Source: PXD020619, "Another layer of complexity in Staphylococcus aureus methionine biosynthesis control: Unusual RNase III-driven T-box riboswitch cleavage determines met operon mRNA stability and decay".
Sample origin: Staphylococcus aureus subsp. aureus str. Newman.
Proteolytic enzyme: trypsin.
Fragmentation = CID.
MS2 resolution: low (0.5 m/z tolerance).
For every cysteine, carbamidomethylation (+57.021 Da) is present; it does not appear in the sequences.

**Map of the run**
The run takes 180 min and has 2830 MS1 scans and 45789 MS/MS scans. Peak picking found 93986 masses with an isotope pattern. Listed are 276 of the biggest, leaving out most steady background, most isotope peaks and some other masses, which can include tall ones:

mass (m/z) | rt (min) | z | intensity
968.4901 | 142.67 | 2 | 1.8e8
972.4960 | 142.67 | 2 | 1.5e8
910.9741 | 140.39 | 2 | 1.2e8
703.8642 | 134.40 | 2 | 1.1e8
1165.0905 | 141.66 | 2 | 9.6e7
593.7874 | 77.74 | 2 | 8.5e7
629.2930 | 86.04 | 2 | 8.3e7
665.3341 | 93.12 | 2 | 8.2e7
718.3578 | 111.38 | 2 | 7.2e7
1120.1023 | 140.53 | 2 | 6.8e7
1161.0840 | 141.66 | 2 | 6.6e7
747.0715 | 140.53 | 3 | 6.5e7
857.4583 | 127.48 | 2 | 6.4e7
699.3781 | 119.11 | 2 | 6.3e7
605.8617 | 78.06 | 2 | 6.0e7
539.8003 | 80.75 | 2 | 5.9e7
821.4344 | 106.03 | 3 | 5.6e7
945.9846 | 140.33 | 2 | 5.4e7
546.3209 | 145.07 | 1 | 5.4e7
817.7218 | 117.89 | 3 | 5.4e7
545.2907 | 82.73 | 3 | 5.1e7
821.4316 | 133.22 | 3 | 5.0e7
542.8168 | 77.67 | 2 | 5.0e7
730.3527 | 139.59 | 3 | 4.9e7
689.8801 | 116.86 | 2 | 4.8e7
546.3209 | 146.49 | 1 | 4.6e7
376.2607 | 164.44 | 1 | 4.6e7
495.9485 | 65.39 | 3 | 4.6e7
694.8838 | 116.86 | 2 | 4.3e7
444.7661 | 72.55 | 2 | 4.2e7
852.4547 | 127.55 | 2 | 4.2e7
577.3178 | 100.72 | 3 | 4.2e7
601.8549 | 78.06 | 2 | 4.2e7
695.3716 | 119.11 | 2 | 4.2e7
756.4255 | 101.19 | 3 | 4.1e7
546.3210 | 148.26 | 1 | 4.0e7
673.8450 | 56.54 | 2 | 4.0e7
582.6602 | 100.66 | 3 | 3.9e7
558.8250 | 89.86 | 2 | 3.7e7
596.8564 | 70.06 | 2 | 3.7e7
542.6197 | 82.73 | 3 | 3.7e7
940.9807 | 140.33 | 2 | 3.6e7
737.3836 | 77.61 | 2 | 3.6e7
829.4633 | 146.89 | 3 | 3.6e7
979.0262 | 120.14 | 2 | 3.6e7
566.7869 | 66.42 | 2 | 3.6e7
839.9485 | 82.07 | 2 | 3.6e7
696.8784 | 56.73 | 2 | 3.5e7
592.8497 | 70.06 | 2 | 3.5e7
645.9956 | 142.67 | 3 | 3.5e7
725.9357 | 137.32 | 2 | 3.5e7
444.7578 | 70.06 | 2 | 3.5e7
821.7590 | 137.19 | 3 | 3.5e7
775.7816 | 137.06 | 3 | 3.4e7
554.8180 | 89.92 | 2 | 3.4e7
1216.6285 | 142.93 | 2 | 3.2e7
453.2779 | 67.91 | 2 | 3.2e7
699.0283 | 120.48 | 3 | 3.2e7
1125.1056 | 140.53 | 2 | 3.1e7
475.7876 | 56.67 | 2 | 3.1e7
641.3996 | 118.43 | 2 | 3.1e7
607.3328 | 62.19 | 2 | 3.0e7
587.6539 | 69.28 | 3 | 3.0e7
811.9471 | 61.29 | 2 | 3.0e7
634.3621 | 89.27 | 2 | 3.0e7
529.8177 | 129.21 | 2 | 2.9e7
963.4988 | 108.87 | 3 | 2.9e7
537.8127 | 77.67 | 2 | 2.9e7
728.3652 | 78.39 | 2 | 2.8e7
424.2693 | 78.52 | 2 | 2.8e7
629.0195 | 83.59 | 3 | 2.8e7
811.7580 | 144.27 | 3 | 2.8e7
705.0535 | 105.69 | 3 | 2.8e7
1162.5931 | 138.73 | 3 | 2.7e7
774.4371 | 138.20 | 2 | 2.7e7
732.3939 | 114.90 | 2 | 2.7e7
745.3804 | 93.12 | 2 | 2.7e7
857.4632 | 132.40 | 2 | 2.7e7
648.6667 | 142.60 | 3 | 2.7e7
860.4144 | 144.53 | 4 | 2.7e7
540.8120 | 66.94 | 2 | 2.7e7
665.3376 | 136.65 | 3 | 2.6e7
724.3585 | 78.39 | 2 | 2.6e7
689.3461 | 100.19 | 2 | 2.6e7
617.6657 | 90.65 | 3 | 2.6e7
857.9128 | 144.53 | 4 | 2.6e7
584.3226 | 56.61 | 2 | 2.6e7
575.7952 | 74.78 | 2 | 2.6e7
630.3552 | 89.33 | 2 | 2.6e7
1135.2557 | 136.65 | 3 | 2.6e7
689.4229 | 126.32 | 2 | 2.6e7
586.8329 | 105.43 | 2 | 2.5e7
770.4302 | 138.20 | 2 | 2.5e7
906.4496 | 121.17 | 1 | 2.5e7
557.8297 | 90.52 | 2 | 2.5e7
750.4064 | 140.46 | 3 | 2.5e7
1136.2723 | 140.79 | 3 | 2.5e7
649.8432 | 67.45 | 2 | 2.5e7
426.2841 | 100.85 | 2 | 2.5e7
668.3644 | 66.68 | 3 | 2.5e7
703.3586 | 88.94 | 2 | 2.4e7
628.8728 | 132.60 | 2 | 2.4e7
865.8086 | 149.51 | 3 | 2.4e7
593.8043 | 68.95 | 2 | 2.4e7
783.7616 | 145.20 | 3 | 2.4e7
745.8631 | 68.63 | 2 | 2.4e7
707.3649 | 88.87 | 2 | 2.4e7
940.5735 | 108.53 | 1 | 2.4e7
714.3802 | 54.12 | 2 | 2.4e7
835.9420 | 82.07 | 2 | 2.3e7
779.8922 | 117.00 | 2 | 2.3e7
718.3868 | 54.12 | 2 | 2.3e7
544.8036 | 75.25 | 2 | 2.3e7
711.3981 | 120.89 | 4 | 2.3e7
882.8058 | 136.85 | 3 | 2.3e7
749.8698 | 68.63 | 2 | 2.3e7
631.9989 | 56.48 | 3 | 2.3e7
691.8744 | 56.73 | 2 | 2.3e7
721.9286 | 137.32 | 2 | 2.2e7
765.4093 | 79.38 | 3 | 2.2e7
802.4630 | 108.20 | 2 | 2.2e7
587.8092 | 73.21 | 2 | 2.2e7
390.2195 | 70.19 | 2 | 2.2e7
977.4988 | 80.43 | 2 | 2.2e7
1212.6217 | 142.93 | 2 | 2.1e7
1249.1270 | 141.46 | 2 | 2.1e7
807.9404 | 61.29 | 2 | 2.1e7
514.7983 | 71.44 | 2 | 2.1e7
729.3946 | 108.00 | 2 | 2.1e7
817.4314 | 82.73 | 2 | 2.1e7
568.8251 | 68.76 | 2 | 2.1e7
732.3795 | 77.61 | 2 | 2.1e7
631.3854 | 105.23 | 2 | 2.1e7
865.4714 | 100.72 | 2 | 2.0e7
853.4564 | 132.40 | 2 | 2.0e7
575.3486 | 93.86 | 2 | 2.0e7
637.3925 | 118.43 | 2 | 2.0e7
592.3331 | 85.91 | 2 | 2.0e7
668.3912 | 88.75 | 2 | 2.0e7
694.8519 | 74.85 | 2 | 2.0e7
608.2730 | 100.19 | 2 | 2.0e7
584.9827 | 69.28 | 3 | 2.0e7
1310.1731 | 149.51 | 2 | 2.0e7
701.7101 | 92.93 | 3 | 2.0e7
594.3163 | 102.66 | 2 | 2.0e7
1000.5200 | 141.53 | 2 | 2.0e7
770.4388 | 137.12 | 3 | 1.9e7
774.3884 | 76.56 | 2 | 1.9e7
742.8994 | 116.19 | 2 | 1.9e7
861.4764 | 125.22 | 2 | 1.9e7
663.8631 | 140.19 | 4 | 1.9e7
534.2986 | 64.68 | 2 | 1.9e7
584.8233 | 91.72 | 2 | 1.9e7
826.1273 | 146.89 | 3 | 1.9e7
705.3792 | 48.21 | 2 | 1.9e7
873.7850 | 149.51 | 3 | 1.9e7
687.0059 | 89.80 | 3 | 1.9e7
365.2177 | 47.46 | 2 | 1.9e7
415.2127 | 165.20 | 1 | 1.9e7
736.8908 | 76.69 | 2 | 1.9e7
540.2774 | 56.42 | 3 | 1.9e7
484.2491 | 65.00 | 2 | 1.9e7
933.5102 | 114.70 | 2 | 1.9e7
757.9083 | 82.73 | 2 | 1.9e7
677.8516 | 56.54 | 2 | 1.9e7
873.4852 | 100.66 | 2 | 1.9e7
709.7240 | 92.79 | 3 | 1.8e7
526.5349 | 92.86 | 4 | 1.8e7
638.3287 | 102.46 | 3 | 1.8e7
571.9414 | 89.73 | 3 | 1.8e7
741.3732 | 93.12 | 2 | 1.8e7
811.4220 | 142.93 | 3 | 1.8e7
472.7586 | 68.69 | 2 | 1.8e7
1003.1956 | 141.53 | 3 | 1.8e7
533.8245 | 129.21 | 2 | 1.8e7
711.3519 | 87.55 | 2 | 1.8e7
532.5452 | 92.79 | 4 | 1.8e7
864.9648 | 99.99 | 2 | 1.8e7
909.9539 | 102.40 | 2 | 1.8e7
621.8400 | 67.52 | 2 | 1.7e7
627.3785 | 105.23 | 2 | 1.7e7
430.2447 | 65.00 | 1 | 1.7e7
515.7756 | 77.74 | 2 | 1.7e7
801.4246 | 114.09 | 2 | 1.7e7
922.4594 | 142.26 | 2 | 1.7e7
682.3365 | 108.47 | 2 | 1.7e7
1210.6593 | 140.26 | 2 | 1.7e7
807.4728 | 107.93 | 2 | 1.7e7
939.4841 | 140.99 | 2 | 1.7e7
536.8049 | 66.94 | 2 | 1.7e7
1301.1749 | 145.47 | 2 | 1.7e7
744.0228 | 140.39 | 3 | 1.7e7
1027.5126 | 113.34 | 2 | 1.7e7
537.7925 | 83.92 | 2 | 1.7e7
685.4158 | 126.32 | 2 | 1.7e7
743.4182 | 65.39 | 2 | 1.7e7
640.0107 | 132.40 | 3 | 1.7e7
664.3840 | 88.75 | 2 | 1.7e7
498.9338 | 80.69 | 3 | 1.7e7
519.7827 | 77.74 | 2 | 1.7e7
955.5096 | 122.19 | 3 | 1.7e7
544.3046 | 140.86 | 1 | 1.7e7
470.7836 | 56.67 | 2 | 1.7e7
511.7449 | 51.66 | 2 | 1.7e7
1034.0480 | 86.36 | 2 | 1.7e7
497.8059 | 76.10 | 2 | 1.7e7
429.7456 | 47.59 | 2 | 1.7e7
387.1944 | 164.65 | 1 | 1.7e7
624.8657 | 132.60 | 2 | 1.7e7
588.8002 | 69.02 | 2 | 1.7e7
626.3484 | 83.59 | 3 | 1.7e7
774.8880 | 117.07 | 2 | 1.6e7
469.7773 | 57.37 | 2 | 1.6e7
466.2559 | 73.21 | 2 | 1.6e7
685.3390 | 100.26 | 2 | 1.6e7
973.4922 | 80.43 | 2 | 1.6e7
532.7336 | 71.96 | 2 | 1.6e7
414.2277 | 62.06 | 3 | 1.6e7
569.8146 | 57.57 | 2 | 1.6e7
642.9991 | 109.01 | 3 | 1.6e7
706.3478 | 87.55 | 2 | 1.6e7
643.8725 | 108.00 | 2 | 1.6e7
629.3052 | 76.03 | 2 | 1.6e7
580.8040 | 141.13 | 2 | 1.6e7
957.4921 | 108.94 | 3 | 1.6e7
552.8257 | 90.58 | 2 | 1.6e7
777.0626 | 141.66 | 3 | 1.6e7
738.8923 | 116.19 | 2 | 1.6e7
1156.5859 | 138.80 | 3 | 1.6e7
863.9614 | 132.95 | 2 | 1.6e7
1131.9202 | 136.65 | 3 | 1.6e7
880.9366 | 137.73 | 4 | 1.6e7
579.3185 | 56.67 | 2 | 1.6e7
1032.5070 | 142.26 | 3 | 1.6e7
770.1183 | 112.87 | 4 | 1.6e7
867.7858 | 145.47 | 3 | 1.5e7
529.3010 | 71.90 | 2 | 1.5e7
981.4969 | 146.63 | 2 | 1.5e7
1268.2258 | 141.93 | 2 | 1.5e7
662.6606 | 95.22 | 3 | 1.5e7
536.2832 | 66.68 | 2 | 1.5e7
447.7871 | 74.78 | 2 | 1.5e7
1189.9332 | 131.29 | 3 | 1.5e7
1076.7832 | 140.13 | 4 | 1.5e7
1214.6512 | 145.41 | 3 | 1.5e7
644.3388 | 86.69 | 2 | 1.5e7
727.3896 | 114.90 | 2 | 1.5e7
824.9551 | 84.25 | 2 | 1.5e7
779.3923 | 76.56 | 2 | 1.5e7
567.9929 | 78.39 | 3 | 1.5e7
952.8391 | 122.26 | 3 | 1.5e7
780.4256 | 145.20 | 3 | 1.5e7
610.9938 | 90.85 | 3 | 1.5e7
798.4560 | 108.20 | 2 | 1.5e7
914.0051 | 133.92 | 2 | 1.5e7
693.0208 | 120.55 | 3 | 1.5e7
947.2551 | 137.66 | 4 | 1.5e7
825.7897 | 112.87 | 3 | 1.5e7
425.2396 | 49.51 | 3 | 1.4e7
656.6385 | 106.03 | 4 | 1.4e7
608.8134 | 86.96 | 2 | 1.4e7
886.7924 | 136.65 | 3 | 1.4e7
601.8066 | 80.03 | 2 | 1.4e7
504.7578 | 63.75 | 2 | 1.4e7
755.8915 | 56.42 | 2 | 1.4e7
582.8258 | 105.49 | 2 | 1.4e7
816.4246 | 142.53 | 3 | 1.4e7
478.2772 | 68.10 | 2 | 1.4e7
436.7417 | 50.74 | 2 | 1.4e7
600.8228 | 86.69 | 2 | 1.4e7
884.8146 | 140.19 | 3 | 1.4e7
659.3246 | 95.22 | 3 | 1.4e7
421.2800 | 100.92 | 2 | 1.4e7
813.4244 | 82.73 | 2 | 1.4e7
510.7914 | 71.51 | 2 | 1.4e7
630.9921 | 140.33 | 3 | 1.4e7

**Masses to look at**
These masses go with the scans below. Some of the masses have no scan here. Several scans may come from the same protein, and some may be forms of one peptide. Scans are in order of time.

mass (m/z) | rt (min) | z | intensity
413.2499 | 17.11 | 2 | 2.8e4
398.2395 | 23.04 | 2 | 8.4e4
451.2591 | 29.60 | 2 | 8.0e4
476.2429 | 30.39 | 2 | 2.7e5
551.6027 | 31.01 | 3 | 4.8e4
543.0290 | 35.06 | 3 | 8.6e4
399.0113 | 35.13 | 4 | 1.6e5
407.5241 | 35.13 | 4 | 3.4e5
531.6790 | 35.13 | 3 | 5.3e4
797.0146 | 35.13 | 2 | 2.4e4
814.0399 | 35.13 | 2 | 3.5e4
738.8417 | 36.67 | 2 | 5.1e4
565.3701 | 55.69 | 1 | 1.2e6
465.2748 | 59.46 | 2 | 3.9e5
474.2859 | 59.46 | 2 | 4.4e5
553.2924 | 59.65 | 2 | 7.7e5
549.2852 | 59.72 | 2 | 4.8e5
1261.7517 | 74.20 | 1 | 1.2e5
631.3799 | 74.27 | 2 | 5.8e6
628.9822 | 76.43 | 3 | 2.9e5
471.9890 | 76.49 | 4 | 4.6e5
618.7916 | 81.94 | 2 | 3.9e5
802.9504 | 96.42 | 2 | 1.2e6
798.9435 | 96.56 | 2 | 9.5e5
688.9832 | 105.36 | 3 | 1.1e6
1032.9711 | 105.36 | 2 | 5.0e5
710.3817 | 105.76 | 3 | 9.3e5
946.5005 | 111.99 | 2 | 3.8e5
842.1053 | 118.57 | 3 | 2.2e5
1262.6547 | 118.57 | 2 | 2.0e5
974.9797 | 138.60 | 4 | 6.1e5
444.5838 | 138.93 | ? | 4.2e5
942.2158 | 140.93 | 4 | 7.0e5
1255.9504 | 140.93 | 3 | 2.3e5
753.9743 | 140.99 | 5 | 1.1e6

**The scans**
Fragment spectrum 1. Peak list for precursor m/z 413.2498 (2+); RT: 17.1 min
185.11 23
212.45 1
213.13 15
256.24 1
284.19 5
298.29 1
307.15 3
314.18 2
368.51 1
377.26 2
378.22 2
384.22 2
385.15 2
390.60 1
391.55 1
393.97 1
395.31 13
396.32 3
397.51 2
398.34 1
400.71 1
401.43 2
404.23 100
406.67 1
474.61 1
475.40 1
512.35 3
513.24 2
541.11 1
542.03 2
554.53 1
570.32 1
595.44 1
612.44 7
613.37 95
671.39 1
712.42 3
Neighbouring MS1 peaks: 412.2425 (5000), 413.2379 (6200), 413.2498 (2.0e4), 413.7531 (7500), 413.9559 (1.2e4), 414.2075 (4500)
Fragment annotation:
ion	m/z
a2	185.11
b2	213.13
y5++	307.15
y3	384.22
precursor-H2O++	404.23
y4	512.35
y5	613.37
y6	712.42
Interpretation: LVTQQTK(+8)
Match probability: 99%
Source protein: ATP synthase subunit delta (atpH, A6QIV0)

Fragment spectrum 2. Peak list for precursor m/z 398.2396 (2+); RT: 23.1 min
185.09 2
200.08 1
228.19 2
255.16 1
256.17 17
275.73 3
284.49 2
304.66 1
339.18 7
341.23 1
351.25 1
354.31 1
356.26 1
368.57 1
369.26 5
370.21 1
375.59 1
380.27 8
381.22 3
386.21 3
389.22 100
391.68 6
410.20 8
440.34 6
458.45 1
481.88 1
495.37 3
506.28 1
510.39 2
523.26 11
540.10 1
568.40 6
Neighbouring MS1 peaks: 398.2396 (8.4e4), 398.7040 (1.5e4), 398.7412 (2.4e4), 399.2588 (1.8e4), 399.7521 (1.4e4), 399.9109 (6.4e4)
Fragment annotation:
ion	m/z
y2	256.17
b3-NH3	339.18
y3	369.26
y3 iso1	370.21
precursor-H2O++	389.22
b4-NH3	410.20
y4	440.34
b5-NH3	523.26
y5	568.40
Interpretation: QVQAIAR(+10)
Match probability: 99%
Source protein: Ribosomal silencing factor RsfS (rsfS, A0A0H3K8T6)

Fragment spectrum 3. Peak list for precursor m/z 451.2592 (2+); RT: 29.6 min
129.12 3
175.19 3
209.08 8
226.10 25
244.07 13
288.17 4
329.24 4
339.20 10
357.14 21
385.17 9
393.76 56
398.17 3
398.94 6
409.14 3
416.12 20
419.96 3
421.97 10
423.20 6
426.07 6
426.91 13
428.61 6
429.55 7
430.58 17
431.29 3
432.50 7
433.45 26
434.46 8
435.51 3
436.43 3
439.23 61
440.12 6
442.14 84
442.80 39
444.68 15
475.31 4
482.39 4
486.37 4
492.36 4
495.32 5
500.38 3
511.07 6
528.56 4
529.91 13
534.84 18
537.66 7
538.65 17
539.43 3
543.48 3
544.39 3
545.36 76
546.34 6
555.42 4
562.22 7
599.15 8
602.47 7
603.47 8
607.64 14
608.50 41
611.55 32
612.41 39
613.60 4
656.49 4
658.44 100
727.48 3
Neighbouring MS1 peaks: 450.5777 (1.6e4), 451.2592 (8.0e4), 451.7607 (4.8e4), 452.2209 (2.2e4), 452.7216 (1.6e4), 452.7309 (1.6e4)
Fragment annotation:
ion	m/z
y1	175.19
b2-H2O	226.10
b2	244.07
y2	288.17
a3	329.24
b3-H2O	339.20
b3	357.14
y6++	393.76
y3-H2O	398.17
y3	416.12
precursor-H2O++	442.14
b4	486.37
y4	545.36
y4 iso1	546.34
y5	658.44
b6	727.48
Interpretation: DKIEQLR
Match probability: 95%
Source protein: ATP synthase subunit delta (atpH, A6QIV0)

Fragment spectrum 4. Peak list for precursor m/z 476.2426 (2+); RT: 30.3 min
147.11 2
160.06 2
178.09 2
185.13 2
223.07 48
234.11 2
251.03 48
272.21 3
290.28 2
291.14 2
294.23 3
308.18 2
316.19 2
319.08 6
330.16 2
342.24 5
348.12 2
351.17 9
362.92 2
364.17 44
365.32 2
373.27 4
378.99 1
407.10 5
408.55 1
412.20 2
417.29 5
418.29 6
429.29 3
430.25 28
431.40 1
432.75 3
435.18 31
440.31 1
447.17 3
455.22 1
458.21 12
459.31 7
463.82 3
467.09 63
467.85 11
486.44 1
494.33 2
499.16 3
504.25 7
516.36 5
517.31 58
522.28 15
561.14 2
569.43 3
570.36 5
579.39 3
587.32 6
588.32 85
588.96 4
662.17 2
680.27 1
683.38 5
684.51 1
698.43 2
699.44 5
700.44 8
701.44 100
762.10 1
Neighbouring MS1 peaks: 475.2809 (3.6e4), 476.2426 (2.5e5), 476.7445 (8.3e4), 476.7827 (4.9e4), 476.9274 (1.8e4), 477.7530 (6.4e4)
Fragment annotation:
ion	m/z
a2	223.07
b2	251.03
y2	272.21
y7++	351.17
b3	364.17
b3 iso1	365.32
y3	373.27
b4-H2O	417.29
y4	430.25
y4 iso1	431.40
y8++	432.75
b4	435.18
precursor-H2O++	467.09
b5-H2O	504.25
y5	517.31
b5	522.28
y6-H2O	570.36
b6	579.39
y6	588.32
y7-H2O	683.38
y7-H2O iso1	684.51
y7	701.44
Interpretation: SYLASGTSR(+10)
Match probability: 99%
Source protein: DNA-directed RNA polymerase subunit beta' (rpoC, P60284)

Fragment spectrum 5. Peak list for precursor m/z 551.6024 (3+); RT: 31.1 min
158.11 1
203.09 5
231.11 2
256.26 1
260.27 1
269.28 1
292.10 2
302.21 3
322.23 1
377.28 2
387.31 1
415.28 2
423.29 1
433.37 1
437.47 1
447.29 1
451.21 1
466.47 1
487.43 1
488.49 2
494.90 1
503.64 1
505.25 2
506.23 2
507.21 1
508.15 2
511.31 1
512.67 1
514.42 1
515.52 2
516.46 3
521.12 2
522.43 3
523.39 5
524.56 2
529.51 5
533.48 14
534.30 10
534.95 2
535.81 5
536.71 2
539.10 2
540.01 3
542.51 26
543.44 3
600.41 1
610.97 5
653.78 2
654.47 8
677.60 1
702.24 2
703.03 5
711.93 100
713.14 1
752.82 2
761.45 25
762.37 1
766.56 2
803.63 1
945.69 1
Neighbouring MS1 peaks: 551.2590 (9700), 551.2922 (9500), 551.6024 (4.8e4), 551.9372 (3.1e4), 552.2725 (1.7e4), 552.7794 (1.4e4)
Fragment annotation:
ion	m/z
a2	203.09
b2	231.11
b4-H2O	415.28
y13+++	508.15
b10++	523.39
y10++	610.97
y11++	654.47
y12-H2O++	703.03
y12++	711.93
y13++	761.45
Interpretation: MVDSNPTQTAEQR(+10)R(+10)
Match probability: 85%
Source protein: ATP synthase subunit delta (atpH, A6QIV0)

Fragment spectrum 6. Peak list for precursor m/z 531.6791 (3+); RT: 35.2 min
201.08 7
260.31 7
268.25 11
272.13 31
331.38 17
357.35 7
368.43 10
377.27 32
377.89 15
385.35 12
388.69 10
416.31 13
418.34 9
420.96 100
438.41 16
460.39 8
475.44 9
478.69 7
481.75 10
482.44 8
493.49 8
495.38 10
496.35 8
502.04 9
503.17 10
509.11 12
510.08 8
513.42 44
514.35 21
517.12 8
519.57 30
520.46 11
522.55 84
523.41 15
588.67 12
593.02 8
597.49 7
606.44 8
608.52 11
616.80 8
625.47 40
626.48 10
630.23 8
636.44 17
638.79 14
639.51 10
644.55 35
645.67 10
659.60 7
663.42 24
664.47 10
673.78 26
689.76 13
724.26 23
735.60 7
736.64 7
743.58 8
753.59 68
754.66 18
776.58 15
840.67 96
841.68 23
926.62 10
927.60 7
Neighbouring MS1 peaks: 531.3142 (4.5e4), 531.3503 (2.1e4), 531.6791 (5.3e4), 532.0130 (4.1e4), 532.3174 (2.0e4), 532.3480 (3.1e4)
Fragment annotation:
ion	m/z
b2-NH3	268.25
b7-H2O++	368.43
b7++	377.27
y4	418.34
y8++	420.96
b9++	475.44
b11++	588.67
y12++	606.44
b6	625.47
b6 iso1	626.48
y6	644.55
y6 iso1	645.67
b13++	673.78
b14++ or y14-H2O++	724.26
b7-H2O	735.60
b7-NH3	736.64
y7	743.58
b7	753.59
b7 iso1	754.66
y8	840.67
y8 iso1	841.68
Interpretation: KRPATAKPVLLGITK
Match probability: 99%
Source protein: DNA-directed RNA polymerase subunit beta' (rpoC, P60284)

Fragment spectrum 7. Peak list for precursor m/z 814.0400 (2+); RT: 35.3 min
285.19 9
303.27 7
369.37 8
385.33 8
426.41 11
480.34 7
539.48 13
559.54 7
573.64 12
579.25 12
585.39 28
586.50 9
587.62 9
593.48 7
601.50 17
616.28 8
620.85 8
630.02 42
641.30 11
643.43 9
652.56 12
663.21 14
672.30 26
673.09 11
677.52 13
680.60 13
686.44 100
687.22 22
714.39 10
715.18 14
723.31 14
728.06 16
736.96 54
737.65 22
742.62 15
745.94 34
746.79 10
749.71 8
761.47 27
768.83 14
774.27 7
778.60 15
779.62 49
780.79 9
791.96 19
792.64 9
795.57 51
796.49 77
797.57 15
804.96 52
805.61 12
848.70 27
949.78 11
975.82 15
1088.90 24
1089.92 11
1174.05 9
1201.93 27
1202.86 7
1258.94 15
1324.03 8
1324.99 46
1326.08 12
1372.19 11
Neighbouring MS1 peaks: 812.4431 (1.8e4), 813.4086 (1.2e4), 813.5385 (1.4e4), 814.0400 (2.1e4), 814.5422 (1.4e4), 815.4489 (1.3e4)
Fragment annotation:
ion	m/z
b2	303.27
y3	369.37
y4	426.41
y5	539.48
y11++	579.25
b11++	601.50
b12++	630.02
b6	643.43
y6	652.56
y13++	663.21
b13++	686.44
b14++ or y14-H2O++	736.96
y14++	745.94
b7	779.62
b7 iso1	780.79
precursor-H2O++	804.96
y8	848.70
b9	975.82
b10	1088.90
b10 iso1	1089.92
b11	1201.93
b11 iso1	1202.86
b12	1258.94
y13	1324.99
y13 iso1	1326.08
Interpretation: K(+8)R(+10)PATAK(+8)PVLLGITK(+8)
Match probability: 99%
Source protein: DNA-directed RNA polymerase subunit beta' (rpoC, P60284)

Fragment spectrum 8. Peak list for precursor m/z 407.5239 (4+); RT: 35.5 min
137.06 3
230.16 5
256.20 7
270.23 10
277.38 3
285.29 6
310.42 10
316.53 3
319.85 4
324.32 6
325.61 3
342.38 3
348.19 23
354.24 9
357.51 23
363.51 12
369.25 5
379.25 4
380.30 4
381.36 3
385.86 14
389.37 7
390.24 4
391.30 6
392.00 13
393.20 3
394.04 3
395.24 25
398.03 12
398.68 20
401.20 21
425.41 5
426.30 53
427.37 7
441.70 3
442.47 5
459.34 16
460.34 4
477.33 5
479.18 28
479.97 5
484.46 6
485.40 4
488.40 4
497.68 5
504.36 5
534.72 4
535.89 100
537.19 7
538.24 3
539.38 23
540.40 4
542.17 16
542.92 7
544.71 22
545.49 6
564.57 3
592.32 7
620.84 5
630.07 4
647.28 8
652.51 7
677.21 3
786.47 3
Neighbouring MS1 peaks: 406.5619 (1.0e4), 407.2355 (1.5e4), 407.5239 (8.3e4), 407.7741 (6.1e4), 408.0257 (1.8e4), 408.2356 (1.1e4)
Same neutral mass as scan 7, at another charge and at about the same time. The peaks in common include scan 7's y3, y4, y5 and y6.
Fragment annotation:
ion	m/z
y2	256.20
y5++	270.23
y3	369.25
y4	426.30
y4 iso1	427.37
b10-H2O++	535.89
y5	539.38
y5 iso1	540.40
b10++	544.71
y6	652.51
Interpretation: K(+8)R(+10)PATAK(+8)PVLLGITK(+8)
Match probability: 99%
Source protein: DNA-directed RNA polymerase subunit beta' (rpoC, P60284)

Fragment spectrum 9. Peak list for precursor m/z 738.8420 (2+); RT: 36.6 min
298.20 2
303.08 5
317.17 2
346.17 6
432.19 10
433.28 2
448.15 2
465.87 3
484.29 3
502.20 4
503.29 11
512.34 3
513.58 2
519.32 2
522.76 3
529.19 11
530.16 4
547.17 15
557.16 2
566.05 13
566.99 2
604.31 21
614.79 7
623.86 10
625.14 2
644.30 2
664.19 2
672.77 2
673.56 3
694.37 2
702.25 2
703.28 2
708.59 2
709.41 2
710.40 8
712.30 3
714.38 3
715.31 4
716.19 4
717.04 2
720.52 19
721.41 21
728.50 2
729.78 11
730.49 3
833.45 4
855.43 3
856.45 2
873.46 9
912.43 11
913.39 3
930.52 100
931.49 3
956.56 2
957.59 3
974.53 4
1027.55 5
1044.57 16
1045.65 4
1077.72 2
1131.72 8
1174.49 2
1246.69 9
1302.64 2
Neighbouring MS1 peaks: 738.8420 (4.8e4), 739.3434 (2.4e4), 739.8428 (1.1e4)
Compared with scan 5, this peptide measures about 176.12 Da lighter. Shifted by that mass, divided by the ion's charge: scan 5's y10++ to 522.76 (y9++ here), y12++ to 623.86 (y11++ here), y13++ to 673.56 (y12++ here).
Fragment annotation:
ion	m/z
y2	303.08
b3	346.17
y3	432.19
y8++	465.87
y4	503.29
y9++	522.76
b5-H2O	529.19
b5	547.17
y5	604.31
y11++	623.86
b6	644.30
y12++	673.56
y6-H2O	714.38
y6-NH3	715.31
precursor-H2O++	729.78
y7	833.45
b8-H2O	855.43
b8	873.46
y8-H2O	912.43
y8	930.52
y8 iso1	931.49
b9-H2O	956.56
b9	974.53
y9	1044.57
y10	1131.72
b11	1174.49
y11	1246.69
b12	1302.64
Interpretation: MVDSNPTQTAEQR
Match probability: 99%
Source protein: ATP synthase subunit delta (atpH, A6QIV0)

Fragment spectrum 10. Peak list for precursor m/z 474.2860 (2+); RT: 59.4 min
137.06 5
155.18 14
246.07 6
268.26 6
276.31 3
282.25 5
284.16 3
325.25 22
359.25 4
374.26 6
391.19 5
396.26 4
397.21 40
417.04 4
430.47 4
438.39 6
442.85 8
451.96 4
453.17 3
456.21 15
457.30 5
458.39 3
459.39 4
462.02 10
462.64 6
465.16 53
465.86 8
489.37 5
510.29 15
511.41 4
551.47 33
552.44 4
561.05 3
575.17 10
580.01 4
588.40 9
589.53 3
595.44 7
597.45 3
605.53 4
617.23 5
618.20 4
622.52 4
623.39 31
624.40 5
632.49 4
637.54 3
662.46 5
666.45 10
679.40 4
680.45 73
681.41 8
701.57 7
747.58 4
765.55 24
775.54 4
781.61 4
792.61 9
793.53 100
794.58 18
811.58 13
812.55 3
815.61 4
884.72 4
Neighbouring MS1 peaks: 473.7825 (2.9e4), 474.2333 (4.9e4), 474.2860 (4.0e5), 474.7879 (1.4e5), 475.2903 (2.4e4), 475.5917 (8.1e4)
Fragment annotation:
ion	m/z
y1	155.18
y2	268.26
b2	282.25
y3	325.25
b3	397.21
y4	438.39
precursor-H2O++	465.16
b4	510.29
b4 iso1	511.41
y5	551.47
y5 iso1	552.44
a5	595.44
b5	623.39
b5 iso1	624.40
b6-H2O	662.46
y6	666.45
b6	680.45
b6 iso1	681.41
a7	765.55
b7-H2O	775.54
b7	793.53
b7 iso1	794.58
Interpretation: R(+10)DDLLGLK(+8)
Match probability: 99%
Source protein: DNA-directed RNA polymerase subunit beta' (rpoC, P60284)

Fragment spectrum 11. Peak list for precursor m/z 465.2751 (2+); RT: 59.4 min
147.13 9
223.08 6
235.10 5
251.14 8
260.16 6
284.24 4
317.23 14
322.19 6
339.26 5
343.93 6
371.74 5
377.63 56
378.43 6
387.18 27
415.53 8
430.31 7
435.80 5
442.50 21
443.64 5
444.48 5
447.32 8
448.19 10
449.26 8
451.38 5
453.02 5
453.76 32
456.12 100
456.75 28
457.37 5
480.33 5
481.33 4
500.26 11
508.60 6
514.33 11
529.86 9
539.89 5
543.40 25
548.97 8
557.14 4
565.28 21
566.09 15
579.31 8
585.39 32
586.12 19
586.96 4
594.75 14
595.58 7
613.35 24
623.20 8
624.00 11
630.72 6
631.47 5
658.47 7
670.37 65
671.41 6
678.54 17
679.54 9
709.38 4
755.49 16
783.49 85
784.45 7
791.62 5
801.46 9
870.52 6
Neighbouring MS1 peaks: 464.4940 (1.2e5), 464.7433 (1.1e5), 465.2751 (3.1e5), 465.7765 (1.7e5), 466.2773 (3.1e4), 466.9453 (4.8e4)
Fragment annotation:
ion	m/z
y1	147.13
y2	260.16
y3	317.23
b3	387.18
y4	430.31
precursor-H2O++	456.12
b4	500.26
y5	543.40
a5	585.39
b5	613.35
y6	658.47
b6	670.37
b6 iso1	671.41
y7-H2O or a7	755.49
b7	783.49
b7 iso1	784.45
Interpretation: RDDLLGLK
Match probability: 99%
Source protein: DNA-directed RNA polymerase subunit beta' (rpoC, P60284)

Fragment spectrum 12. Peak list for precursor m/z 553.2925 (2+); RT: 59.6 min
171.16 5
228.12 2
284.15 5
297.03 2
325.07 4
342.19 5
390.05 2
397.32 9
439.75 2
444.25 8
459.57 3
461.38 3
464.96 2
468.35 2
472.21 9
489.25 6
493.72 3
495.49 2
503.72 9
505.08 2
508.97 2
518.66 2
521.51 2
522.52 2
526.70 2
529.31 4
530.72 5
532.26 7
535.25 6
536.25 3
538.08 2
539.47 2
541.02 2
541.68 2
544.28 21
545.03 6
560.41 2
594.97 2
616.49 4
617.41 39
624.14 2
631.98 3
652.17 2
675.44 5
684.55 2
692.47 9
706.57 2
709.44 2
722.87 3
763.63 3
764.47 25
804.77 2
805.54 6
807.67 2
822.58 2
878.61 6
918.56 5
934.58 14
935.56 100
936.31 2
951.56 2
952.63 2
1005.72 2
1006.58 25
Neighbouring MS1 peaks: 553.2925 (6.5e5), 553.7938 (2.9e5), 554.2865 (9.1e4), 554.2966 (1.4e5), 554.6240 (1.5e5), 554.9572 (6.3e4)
Fragment annotation:
ion	m/z
b2	171.16
y2	284.15
b4	342.19
y3	397.32
b5-NH3	472.21
b5	489.25
y9++	503.72
b6-NH3	529.31
precursor-H2O++	544.28
y4	560.41
y5	617.41
b7-NH3	692.47
b7	709.44
y6	764.47
b8-NH3	805.54
b8	822.58
y7	878.61
y8-NH3	918.56
b9-NH3	934.58
y8	935.56
b9	951.56
b9 iso1	952.63
y9	1006.58
Interpretation: VAGNFGYIEK(+8)
Match probability: 99%
Source protein: Uncharacterized protein (NWMN_0585, A0A0H3KET4)

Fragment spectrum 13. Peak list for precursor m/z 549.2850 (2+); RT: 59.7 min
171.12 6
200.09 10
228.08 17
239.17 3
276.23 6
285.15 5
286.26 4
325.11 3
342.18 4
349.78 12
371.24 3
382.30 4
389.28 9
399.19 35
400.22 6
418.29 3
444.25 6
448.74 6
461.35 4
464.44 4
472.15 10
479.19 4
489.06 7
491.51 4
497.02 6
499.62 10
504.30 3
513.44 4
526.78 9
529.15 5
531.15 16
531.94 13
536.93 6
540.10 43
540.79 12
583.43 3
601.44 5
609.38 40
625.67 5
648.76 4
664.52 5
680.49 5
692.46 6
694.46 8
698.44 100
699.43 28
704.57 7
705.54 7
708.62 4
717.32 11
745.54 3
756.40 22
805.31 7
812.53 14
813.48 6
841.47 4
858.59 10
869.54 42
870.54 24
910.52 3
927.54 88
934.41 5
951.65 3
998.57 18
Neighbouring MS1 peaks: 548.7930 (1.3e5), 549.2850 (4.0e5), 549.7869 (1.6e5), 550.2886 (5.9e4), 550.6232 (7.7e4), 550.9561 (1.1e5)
Relative to scan 12, the neutral mass is about 8.02 Da lighter. Shared peaks include that scan's b2, b4 and b9. Shifted by that mass: that scan's y2 to 276.23, y3 to 389.28, y5 to 609.38, y6 to 756.40, y8 to 927.54.
Fragment annotation:
ion	m/z
b2	171.12
a3	200.09
b3	228.08
y2	276.23
b4-NH3	325.11
b4	342.18
y3-H2O	371.24
y3	389.28
precursor-H2O++	540.10
y5	609.38
y6	756.40
y8-NH3	910.52
y8	927.54
b9-NH3	934.41
b9	951.65
y9	998.57
Interpretation: VAGNFGYIEK
Match probability: 99%
Source protein: Uncharacterized protein (NWMN_0585, A0A0H3KET4)

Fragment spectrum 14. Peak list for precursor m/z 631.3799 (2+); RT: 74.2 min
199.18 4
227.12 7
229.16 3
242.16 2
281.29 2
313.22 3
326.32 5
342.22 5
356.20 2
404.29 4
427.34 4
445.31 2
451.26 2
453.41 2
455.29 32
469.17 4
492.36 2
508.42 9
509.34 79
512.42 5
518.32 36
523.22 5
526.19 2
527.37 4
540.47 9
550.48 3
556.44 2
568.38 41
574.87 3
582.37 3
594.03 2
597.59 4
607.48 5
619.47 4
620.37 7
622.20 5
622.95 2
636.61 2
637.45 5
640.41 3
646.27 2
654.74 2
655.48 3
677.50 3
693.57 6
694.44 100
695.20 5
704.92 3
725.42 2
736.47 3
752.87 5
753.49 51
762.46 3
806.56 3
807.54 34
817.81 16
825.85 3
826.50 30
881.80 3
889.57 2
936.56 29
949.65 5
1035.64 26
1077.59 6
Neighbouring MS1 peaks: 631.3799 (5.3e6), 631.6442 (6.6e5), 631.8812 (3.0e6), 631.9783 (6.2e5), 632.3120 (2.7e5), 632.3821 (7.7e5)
Fragment annotation:
ion	m/z
a2	199.18
b2	227.12
y2	313.22
b3	326.32
y7++	404.29
a4	427.34
b4	455.29
y4-NH3	492.36
y4	509.34
y9++	518.32
a5	540.47
b5-H2O	550.48
b5	568.38
y10++	574.87
b6-H2O	607.48
y5-NH3	620.37
y5	637.45
y6-NH3	677.50
y6	694.44
b7-NH3	736.47
b7	753.49
y7	807.54
y8	936.56
b9	949.65
y9	1035.64
b10	1077.59
Interpretation: IIVEIGQPVQR(+10)
Match probability: 99%
Source protein: DNA-directed RNA polymerase subunit beta' (rpoC, P60284)

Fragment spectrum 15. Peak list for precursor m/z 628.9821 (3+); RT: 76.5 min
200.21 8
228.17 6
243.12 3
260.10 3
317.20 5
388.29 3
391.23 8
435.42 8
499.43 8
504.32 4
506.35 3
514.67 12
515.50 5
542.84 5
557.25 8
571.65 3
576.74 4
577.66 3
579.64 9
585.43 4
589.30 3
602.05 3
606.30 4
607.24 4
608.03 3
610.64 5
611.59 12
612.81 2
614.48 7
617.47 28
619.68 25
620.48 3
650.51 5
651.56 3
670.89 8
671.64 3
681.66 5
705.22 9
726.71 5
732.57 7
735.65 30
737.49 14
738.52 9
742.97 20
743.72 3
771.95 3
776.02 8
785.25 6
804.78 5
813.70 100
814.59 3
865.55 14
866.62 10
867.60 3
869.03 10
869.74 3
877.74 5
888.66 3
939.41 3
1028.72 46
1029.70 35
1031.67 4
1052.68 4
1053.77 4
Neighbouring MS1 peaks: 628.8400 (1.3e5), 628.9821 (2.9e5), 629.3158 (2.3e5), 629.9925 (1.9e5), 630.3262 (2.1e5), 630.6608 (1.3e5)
Fragment annotation:
ion	m/z
b2-NH3	243.12
b2	260.10
y7++	435.42
y8++	499.43
y4	504.32
y15-H2O+++ or y15-NH3+++	579.64
y10++	614.48
y11++	670.89
y12++	735.65
y14++	813.70
Interpretation: MQGVEIDDKHVEVMVR
Match probability: 99%
Source protein: DNA-directed RNA polymerase subunit beta' (rpoC, P60284)

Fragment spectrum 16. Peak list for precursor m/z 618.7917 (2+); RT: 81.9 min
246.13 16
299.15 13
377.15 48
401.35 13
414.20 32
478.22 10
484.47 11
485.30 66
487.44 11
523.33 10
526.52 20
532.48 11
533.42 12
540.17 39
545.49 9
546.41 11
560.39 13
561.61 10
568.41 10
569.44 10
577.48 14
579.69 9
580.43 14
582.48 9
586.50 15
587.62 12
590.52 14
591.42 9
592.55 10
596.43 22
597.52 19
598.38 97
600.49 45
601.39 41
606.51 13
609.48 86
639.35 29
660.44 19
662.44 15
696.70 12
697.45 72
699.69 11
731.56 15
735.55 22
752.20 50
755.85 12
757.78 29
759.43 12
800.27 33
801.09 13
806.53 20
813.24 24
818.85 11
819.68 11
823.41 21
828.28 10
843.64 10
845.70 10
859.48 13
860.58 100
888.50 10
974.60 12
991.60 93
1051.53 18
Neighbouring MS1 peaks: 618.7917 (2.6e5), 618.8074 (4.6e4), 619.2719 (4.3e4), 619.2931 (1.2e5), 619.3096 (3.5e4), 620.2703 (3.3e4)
Fragment annotation:
ion	m/z
b2	246.13
y2	299.15
b3	377.15
y3	414.20
y4	485.30
b4	540.17
y5	598.38
precursor-H2O++	609.48
b5	639.35
y6	697.45
b7	823.41
y7	860.58
y8	991.60
Interpretation: NMMYVLADNR(+10)
Match probability: 99%
Source protein: ATP synthase subunit delta (atpH, A6QIV0)

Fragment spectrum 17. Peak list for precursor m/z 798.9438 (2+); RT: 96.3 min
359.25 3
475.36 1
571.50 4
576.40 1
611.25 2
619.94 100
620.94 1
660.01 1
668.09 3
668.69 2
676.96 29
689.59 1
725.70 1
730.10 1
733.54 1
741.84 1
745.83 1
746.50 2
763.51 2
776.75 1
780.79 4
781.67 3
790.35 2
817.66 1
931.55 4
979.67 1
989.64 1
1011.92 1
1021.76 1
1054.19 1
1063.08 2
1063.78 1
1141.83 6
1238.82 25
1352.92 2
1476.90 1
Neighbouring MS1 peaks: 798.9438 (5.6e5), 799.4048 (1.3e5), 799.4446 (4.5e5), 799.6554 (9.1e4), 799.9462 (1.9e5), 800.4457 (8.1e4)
Fragment annotation:
ion	m/z
b3	359.25
y10++	571.50
y11-H2O++	611.25
y11++	619.94
y12-H2O++	668.09
y12++	676.96
y6	689.59
y8	931.55
y10	1141.83
y11	1238.82
Interpretation: MLNPPLNQLTSQIK
Match probability: 99%
Source protein: DNA-directed RNA polymerase subunit omega (rpoZ, P66725)

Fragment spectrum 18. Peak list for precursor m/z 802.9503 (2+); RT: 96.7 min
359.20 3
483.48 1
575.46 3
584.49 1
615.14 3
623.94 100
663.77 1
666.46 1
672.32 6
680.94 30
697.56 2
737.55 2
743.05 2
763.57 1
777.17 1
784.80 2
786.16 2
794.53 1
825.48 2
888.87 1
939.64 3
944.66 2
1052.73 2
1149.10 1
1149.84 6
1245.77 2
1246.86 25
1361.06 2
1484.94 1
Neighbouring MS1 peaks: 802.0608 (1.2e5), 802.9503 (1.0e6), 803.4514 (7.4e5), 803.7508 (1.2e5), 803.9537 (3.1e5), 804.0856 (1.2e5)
Relative to scan 17, the neutral mass is about 8.01 Da heavier. The peaks in common include that scan's b3. Shifted by that mass, divided by the ion's charge: scan 17's y6 to 697.56, y8 to 939.64, y10 to 1149.84, y10++ to 575.46, y11 to 1246.86.
Fragment annotation:
ion	m/z
b3	359.20
y4	483.48
y10++	575.46
y5	584.49
y11-H2O++	615.14
y11++	623.94
b6	666.46
y12++	680.94
y6	697.56
y7	825.48
y8	939.64
y9	1052.73
y10	1149.84
y11	1246.86
Interpretation: MLNPPLNQLTSQIK(+8)
Match probability: 99%
Source protein: DNA-directed RNA polymerase subunit omega (rpoZ, P66725)

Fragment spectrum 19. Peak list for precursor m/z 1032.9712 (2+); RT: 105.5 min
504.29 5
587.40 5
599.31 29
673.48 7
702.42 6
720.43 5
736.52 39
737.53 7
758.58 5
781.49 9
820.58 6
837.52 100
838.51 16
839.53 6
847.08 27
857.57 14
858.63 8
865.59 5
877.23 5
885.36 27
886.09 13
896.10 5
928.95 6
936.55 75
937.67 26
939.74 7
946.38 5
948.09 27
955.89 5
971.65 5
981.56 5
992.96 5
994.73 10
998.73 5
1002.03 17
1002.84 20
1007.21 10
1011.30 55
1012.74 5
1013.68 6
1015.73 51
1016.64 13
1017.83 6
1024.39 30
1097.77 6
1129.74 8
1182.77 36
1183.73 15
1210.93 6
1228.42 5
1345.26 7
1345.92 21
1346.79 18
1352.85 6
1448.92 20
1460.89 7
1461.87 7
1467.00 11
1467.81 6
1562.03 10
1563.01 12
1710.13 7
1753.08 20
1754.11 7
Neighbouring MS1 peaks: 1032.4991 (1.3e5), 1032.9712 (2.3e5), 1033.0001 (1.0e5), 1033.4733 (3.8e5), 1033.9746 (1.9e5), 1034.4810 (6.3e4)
Fragment annotation:
ion	m/z
b5	504.29
b6-H2O	587.40
y5	599.31
y11++	673.48
b7-H2O	702.42
b7	720.43
y6	736.52
y6 iso1	737.53
y13++	781.49
y7-NH3	820.58
y7	837.52
y7 iso1	838.51
y14++	847.08
b8-H2O	865.59
y8	936.55
y8 iso1	937.67
y16++	948.09
b9-H2O	1012.74
precursor-H2O++	1024.39
b10	1129.74
y10	1182.77
y10 iso1	1183.73
y11	1345.92
y11 iso1	1346.79
b13-H2O	1448.92
y12	1460.89
y12 iso1	1461.87
b13	1467.00
b13 iso1	1467.81
y13	1562.03
Interpretation: GISDMTDYFVVTHGNNER(+10)
Match probability: 99%
Source protein: Ribosomal silencing factor RsfS (rsfS, A0A0H3K8T6)

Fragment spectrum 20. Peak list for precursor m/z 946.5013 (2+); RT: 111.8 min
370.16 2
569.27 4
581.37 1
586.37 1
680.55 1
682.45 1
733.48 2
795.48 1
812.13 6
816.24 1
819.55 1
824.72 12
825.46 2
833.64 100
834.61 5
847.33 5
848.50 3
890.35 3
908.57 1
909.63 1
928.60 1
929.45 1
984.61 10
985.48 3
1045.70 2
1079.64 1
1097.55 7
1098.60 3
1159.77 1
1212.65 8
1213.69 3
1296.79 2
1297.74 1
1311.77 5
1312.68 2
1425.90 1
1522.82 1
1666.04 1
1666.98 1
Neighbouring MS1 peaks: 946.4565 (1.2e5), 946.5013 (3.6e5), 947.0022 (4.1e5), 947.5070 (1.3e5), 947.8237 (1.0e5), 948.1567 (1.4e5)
Fragment annotation:
ion	m/z
y3	370.16
y5-NH3	569.27
y5	586.37
y6	733.48
y15-H2O++	824.72
y15++	833.64
y7	847.33
y7 iso1	848.50
y8	984.61
y8 iso1	985.48
b10	1045.70
y9	1097.55
y9 iso1	1098.60
b11	1159.77
y10	1212.65
y10 iso1	1213.69
y11	1311.77
y11 iso1	1312.68
b14	1522.82
Interpretation: LLPGSLVDIHNFTDANR(+10)
Match probability: 99%
Source protein: DNA-directed RNA polymerase subunit beta' (rpoC, P60284)

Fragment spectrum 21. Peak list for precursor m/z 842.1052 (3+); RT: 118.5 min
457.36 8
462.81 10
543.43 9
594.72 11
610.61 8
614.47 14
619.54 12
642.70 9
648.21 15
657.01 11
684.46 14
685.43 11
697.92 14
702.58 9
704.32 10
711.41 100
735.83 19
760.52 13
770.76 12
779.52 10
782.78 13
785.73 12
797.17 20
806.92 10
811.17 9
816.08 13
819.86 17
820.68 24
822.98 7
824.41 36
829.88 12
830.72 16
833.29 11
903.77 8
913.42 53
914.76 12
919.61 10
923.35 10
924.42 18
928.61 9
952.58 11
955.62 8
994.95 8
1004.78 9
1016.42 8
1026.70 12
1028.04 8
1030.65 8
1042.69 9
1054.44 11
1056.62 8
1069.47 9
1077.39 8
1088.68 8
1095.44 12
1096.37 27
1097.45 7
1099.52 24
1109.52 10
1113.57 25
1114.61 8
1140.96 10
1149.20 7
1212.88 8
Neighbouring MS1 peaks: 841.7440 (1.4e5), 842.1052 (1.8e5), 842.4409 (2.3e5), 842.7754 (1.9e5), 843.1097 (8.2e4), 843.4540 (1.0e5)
Fragment annotation:
ion	m/z
y8++	457.36
b14++	657.01
b7	684.46
y15++	785.73
b9-H2O	824.41
y8	913.42
b10	955.62
b11	1026.70
y9	1042.69
b22++	1054.44
y10	1099.52
Interpretation: VEVGEAVGTIAAQSIGEPGTQLTMR(+10)
Match probability: 90%
Source protein: DNA-directed RNA polymerase subunit beta' (rpoC, P60284)

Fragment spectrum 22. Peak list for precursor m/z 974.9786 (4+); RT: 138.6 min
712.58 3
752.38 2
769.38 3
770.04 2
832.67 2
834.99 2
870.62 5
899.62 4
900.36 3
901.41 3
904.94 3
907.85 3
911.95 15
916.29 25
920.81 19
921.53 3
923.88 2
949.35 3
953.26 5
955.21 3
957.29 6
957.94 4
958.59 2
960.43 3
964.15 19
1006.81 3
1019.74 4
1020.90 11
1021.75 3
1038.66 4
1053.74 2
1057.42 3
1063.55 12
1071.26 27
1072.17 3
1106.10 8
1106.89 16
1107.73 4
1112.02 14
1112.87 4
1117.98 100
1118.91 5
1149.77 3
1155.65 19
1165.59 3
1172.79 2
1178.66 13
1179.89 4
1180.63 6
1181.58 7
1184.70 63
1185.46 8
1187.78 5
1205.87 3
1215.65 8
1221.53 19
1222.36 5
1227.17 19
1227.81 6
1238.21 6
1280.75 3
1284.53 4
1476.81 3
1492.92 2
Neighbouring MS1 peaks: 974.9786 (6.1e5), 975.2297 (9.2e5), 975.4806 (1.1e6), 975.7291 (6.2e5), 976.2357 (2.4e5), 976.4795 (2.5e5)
Fragment annotation:
ion	m/z
b16-H2O++ or b16-NH3++	920.81
y16++	964.15
y17++	1020.90
y27+++	1063.55
y18++	1071.26
y19++	1106.89
y28+++ or y9	1117.98
y29+++	1155.65
b10	1181.58
y30+++	1184.70
b31+++	1215.65
y31+++	1227.17
Interpretation: AFQSLYNGHYNQDFATIESTYELSQEELDK(+8)IVK(+8)
Match probability: 90%
Source protein: ATP synthase subunit delta (atpH, A6QIV0)

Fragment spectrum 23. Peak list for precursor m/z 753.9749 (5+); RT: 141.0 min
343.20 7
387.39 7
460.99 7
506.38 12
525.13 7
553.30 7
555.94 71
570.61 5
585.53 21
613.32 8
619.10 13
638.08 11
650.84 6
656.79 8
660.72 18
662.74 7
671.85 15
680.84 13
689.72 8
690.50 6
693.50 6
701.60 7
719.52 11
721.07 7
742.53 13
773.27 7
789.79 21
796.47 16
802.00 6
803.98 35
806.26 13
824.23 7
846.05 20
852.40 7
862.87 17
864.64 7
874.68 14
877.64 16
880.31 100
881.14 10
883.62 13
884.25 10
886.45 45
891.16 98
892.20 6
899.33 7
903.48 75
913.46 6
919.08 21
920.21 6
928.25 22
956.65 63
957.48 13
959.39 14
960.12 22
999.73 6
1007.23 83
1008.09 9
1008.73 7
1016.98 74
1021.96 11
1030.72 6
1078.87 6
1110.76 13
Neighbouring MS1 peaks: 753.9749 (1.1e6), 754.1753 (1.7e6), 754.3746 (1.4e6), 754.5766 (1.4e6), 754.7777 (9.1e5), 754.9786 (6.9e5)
Fragment annotation:
ion	m/z
b8++	506.38
b9++	555.94
b16+++	619.10
y17+++	638.08
y18+++	671.85
b12++	689.72
b19+++	719.52
b14++	803.98
b15++	877.64
y24+++	886.45
y16++	891.16
b24+++	903.48
b16-H2O++ or y25+++	919.08
b16++	928.25
y17++	956.65
y18++	1007.23
b18++	1021.96
Interpretation: RHPVDVCFVPIGDNFTMGIDDASYAINEFIKPK
Match probability: 90%
Source protein: UPF0173 metal-dependent hydrolase NWMN_1601 (NWMN_1601, A6QHP1)

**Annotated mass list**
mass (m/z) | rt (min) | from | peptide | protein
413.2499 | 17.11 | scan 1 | LVTQQTK(+8) | atpH
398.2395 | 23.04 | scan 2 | QVQAIAR(+10) | rsfS
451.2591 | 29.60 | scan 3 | DKIEQLR | atpH
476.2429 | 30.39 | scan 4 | SYLASGTSR(+10) | rpoC
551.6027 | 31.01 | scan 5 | MVDSNPTQTAEQR(+10)R(+10) | atpH
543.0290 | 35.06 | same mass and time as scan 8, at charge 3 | K(+8)R(+10)PATAK(+8)PVLLGITK(+8) | rpoC
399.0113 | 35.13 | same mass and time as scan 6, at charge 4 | KRPATAKPVLLGITK | rpoC
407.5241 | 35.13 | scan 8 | K(+8)R(+10)PATAK(+8)PVLLGITK(+8) | rpoC
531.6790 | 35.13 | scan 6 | KRPATAKPVLLGITK | rpoC
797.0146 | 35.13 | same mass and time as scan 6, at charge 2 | KRPATAKPVLLGITK | rpoC
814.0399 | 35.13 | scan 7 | K(+8)R(+10)PATAK(+8)PVLLGITK(+8) | rpoC
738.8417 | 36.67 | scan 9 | MVDSNPTQTAEQR | atpH
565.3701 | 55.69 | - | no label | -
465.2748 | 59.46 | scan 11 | RDDLLGLK | rpoC
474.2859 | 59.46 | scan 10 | R(+10)DDLLGLK(+8) | rpoC
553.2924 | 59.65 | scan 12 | VAGNFGYIEK(+8) | Uncharacterized protein (A0A0H3KET4)
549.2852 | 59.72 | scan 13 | VAGNFGYIEK | Uncharacterized protein (A0A0H3KET4)
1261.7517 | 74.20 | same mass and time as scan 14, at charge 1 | IIVEIGQPVQR(+10) | rpoC
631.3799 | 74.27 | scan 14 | IIVEIGQPVQR(+10) | rpoC
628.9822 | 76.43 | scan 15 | MQGVEIDDKHVEVMVR | rpoC
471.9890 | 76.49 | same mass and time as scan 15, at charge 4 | MQGVEIDDKHVEVMVR | rpoC
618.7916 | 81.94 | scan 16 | NMMYVLADNR(+10) | atpH
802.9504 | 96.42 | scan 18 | MLNPPLNQLTSQIK(+8) | rpoZ
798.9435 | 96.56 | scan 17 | MLNPPLNQLTSQIK | rpoZ
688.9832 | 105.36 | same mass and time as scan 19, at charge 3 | GISDMTDYFVVTHGNNER(+10) | rsfS
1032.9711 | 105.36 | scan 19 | GISDMTDYFVVTHGNNER(+10) | rsfS
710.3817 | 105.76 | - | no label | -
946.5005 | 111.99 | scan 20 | LLPGSLVDIHNFTDANR(+10) | rpoC
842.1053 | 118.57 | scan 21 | VEVGEAVGTIAAQSIGEPGTQLTMR(+10) | rpoC
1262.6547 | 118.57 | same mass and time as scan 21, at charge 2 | VEVGEAVGTIAAQSIGEPGTQLTMR(+10) | rpoC
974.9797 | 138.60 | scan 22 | AFQSLYNGHYNQDFATIESTYELSQEELDK(+8)IVK(+8) | atpH
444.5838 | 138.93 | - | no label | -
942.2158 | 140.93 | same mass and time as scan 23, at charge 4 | RHPVDVCFVPIGDNFTMGIDDASYAINEFIKPK | NWMN_1601
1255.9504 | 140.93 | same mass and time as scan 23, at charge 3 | RHPVDVCFVPIGDNFTMGIDDASYAINEFIKPK | NWMN_1601
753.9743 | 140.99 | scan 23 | RHPVDVCFVPIGDNFTMGIDDASYAINEFIKPK | NWMN_1601

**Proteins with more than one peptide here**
- Scans 1, 3, 5, 9, 16 and 22: 6 peptides of ATP synthase subunit delta (atpH, A6QIV0). These scans cover residues 38-58, 74-83 and 94-133 of its 179 residues.
- Scans 2 and 19: 2 peptides of Ribosomal silencing factor RsfS (rsfS, A0A0H3K8T6). These scans cover residues 29-53 of its 117 residues.
- Scans 4, 6, 7, 8, 10, 11, 14, 15, 20 and 21: 7 peptides of DNA-directed RNA polymerase subunit beta' (rpoC, P60284). These scans cover residues 917-941, 1005-1024, 1061-1076, 1092-1108, 1115-1129 and 1159-1166 of its 1207 residues.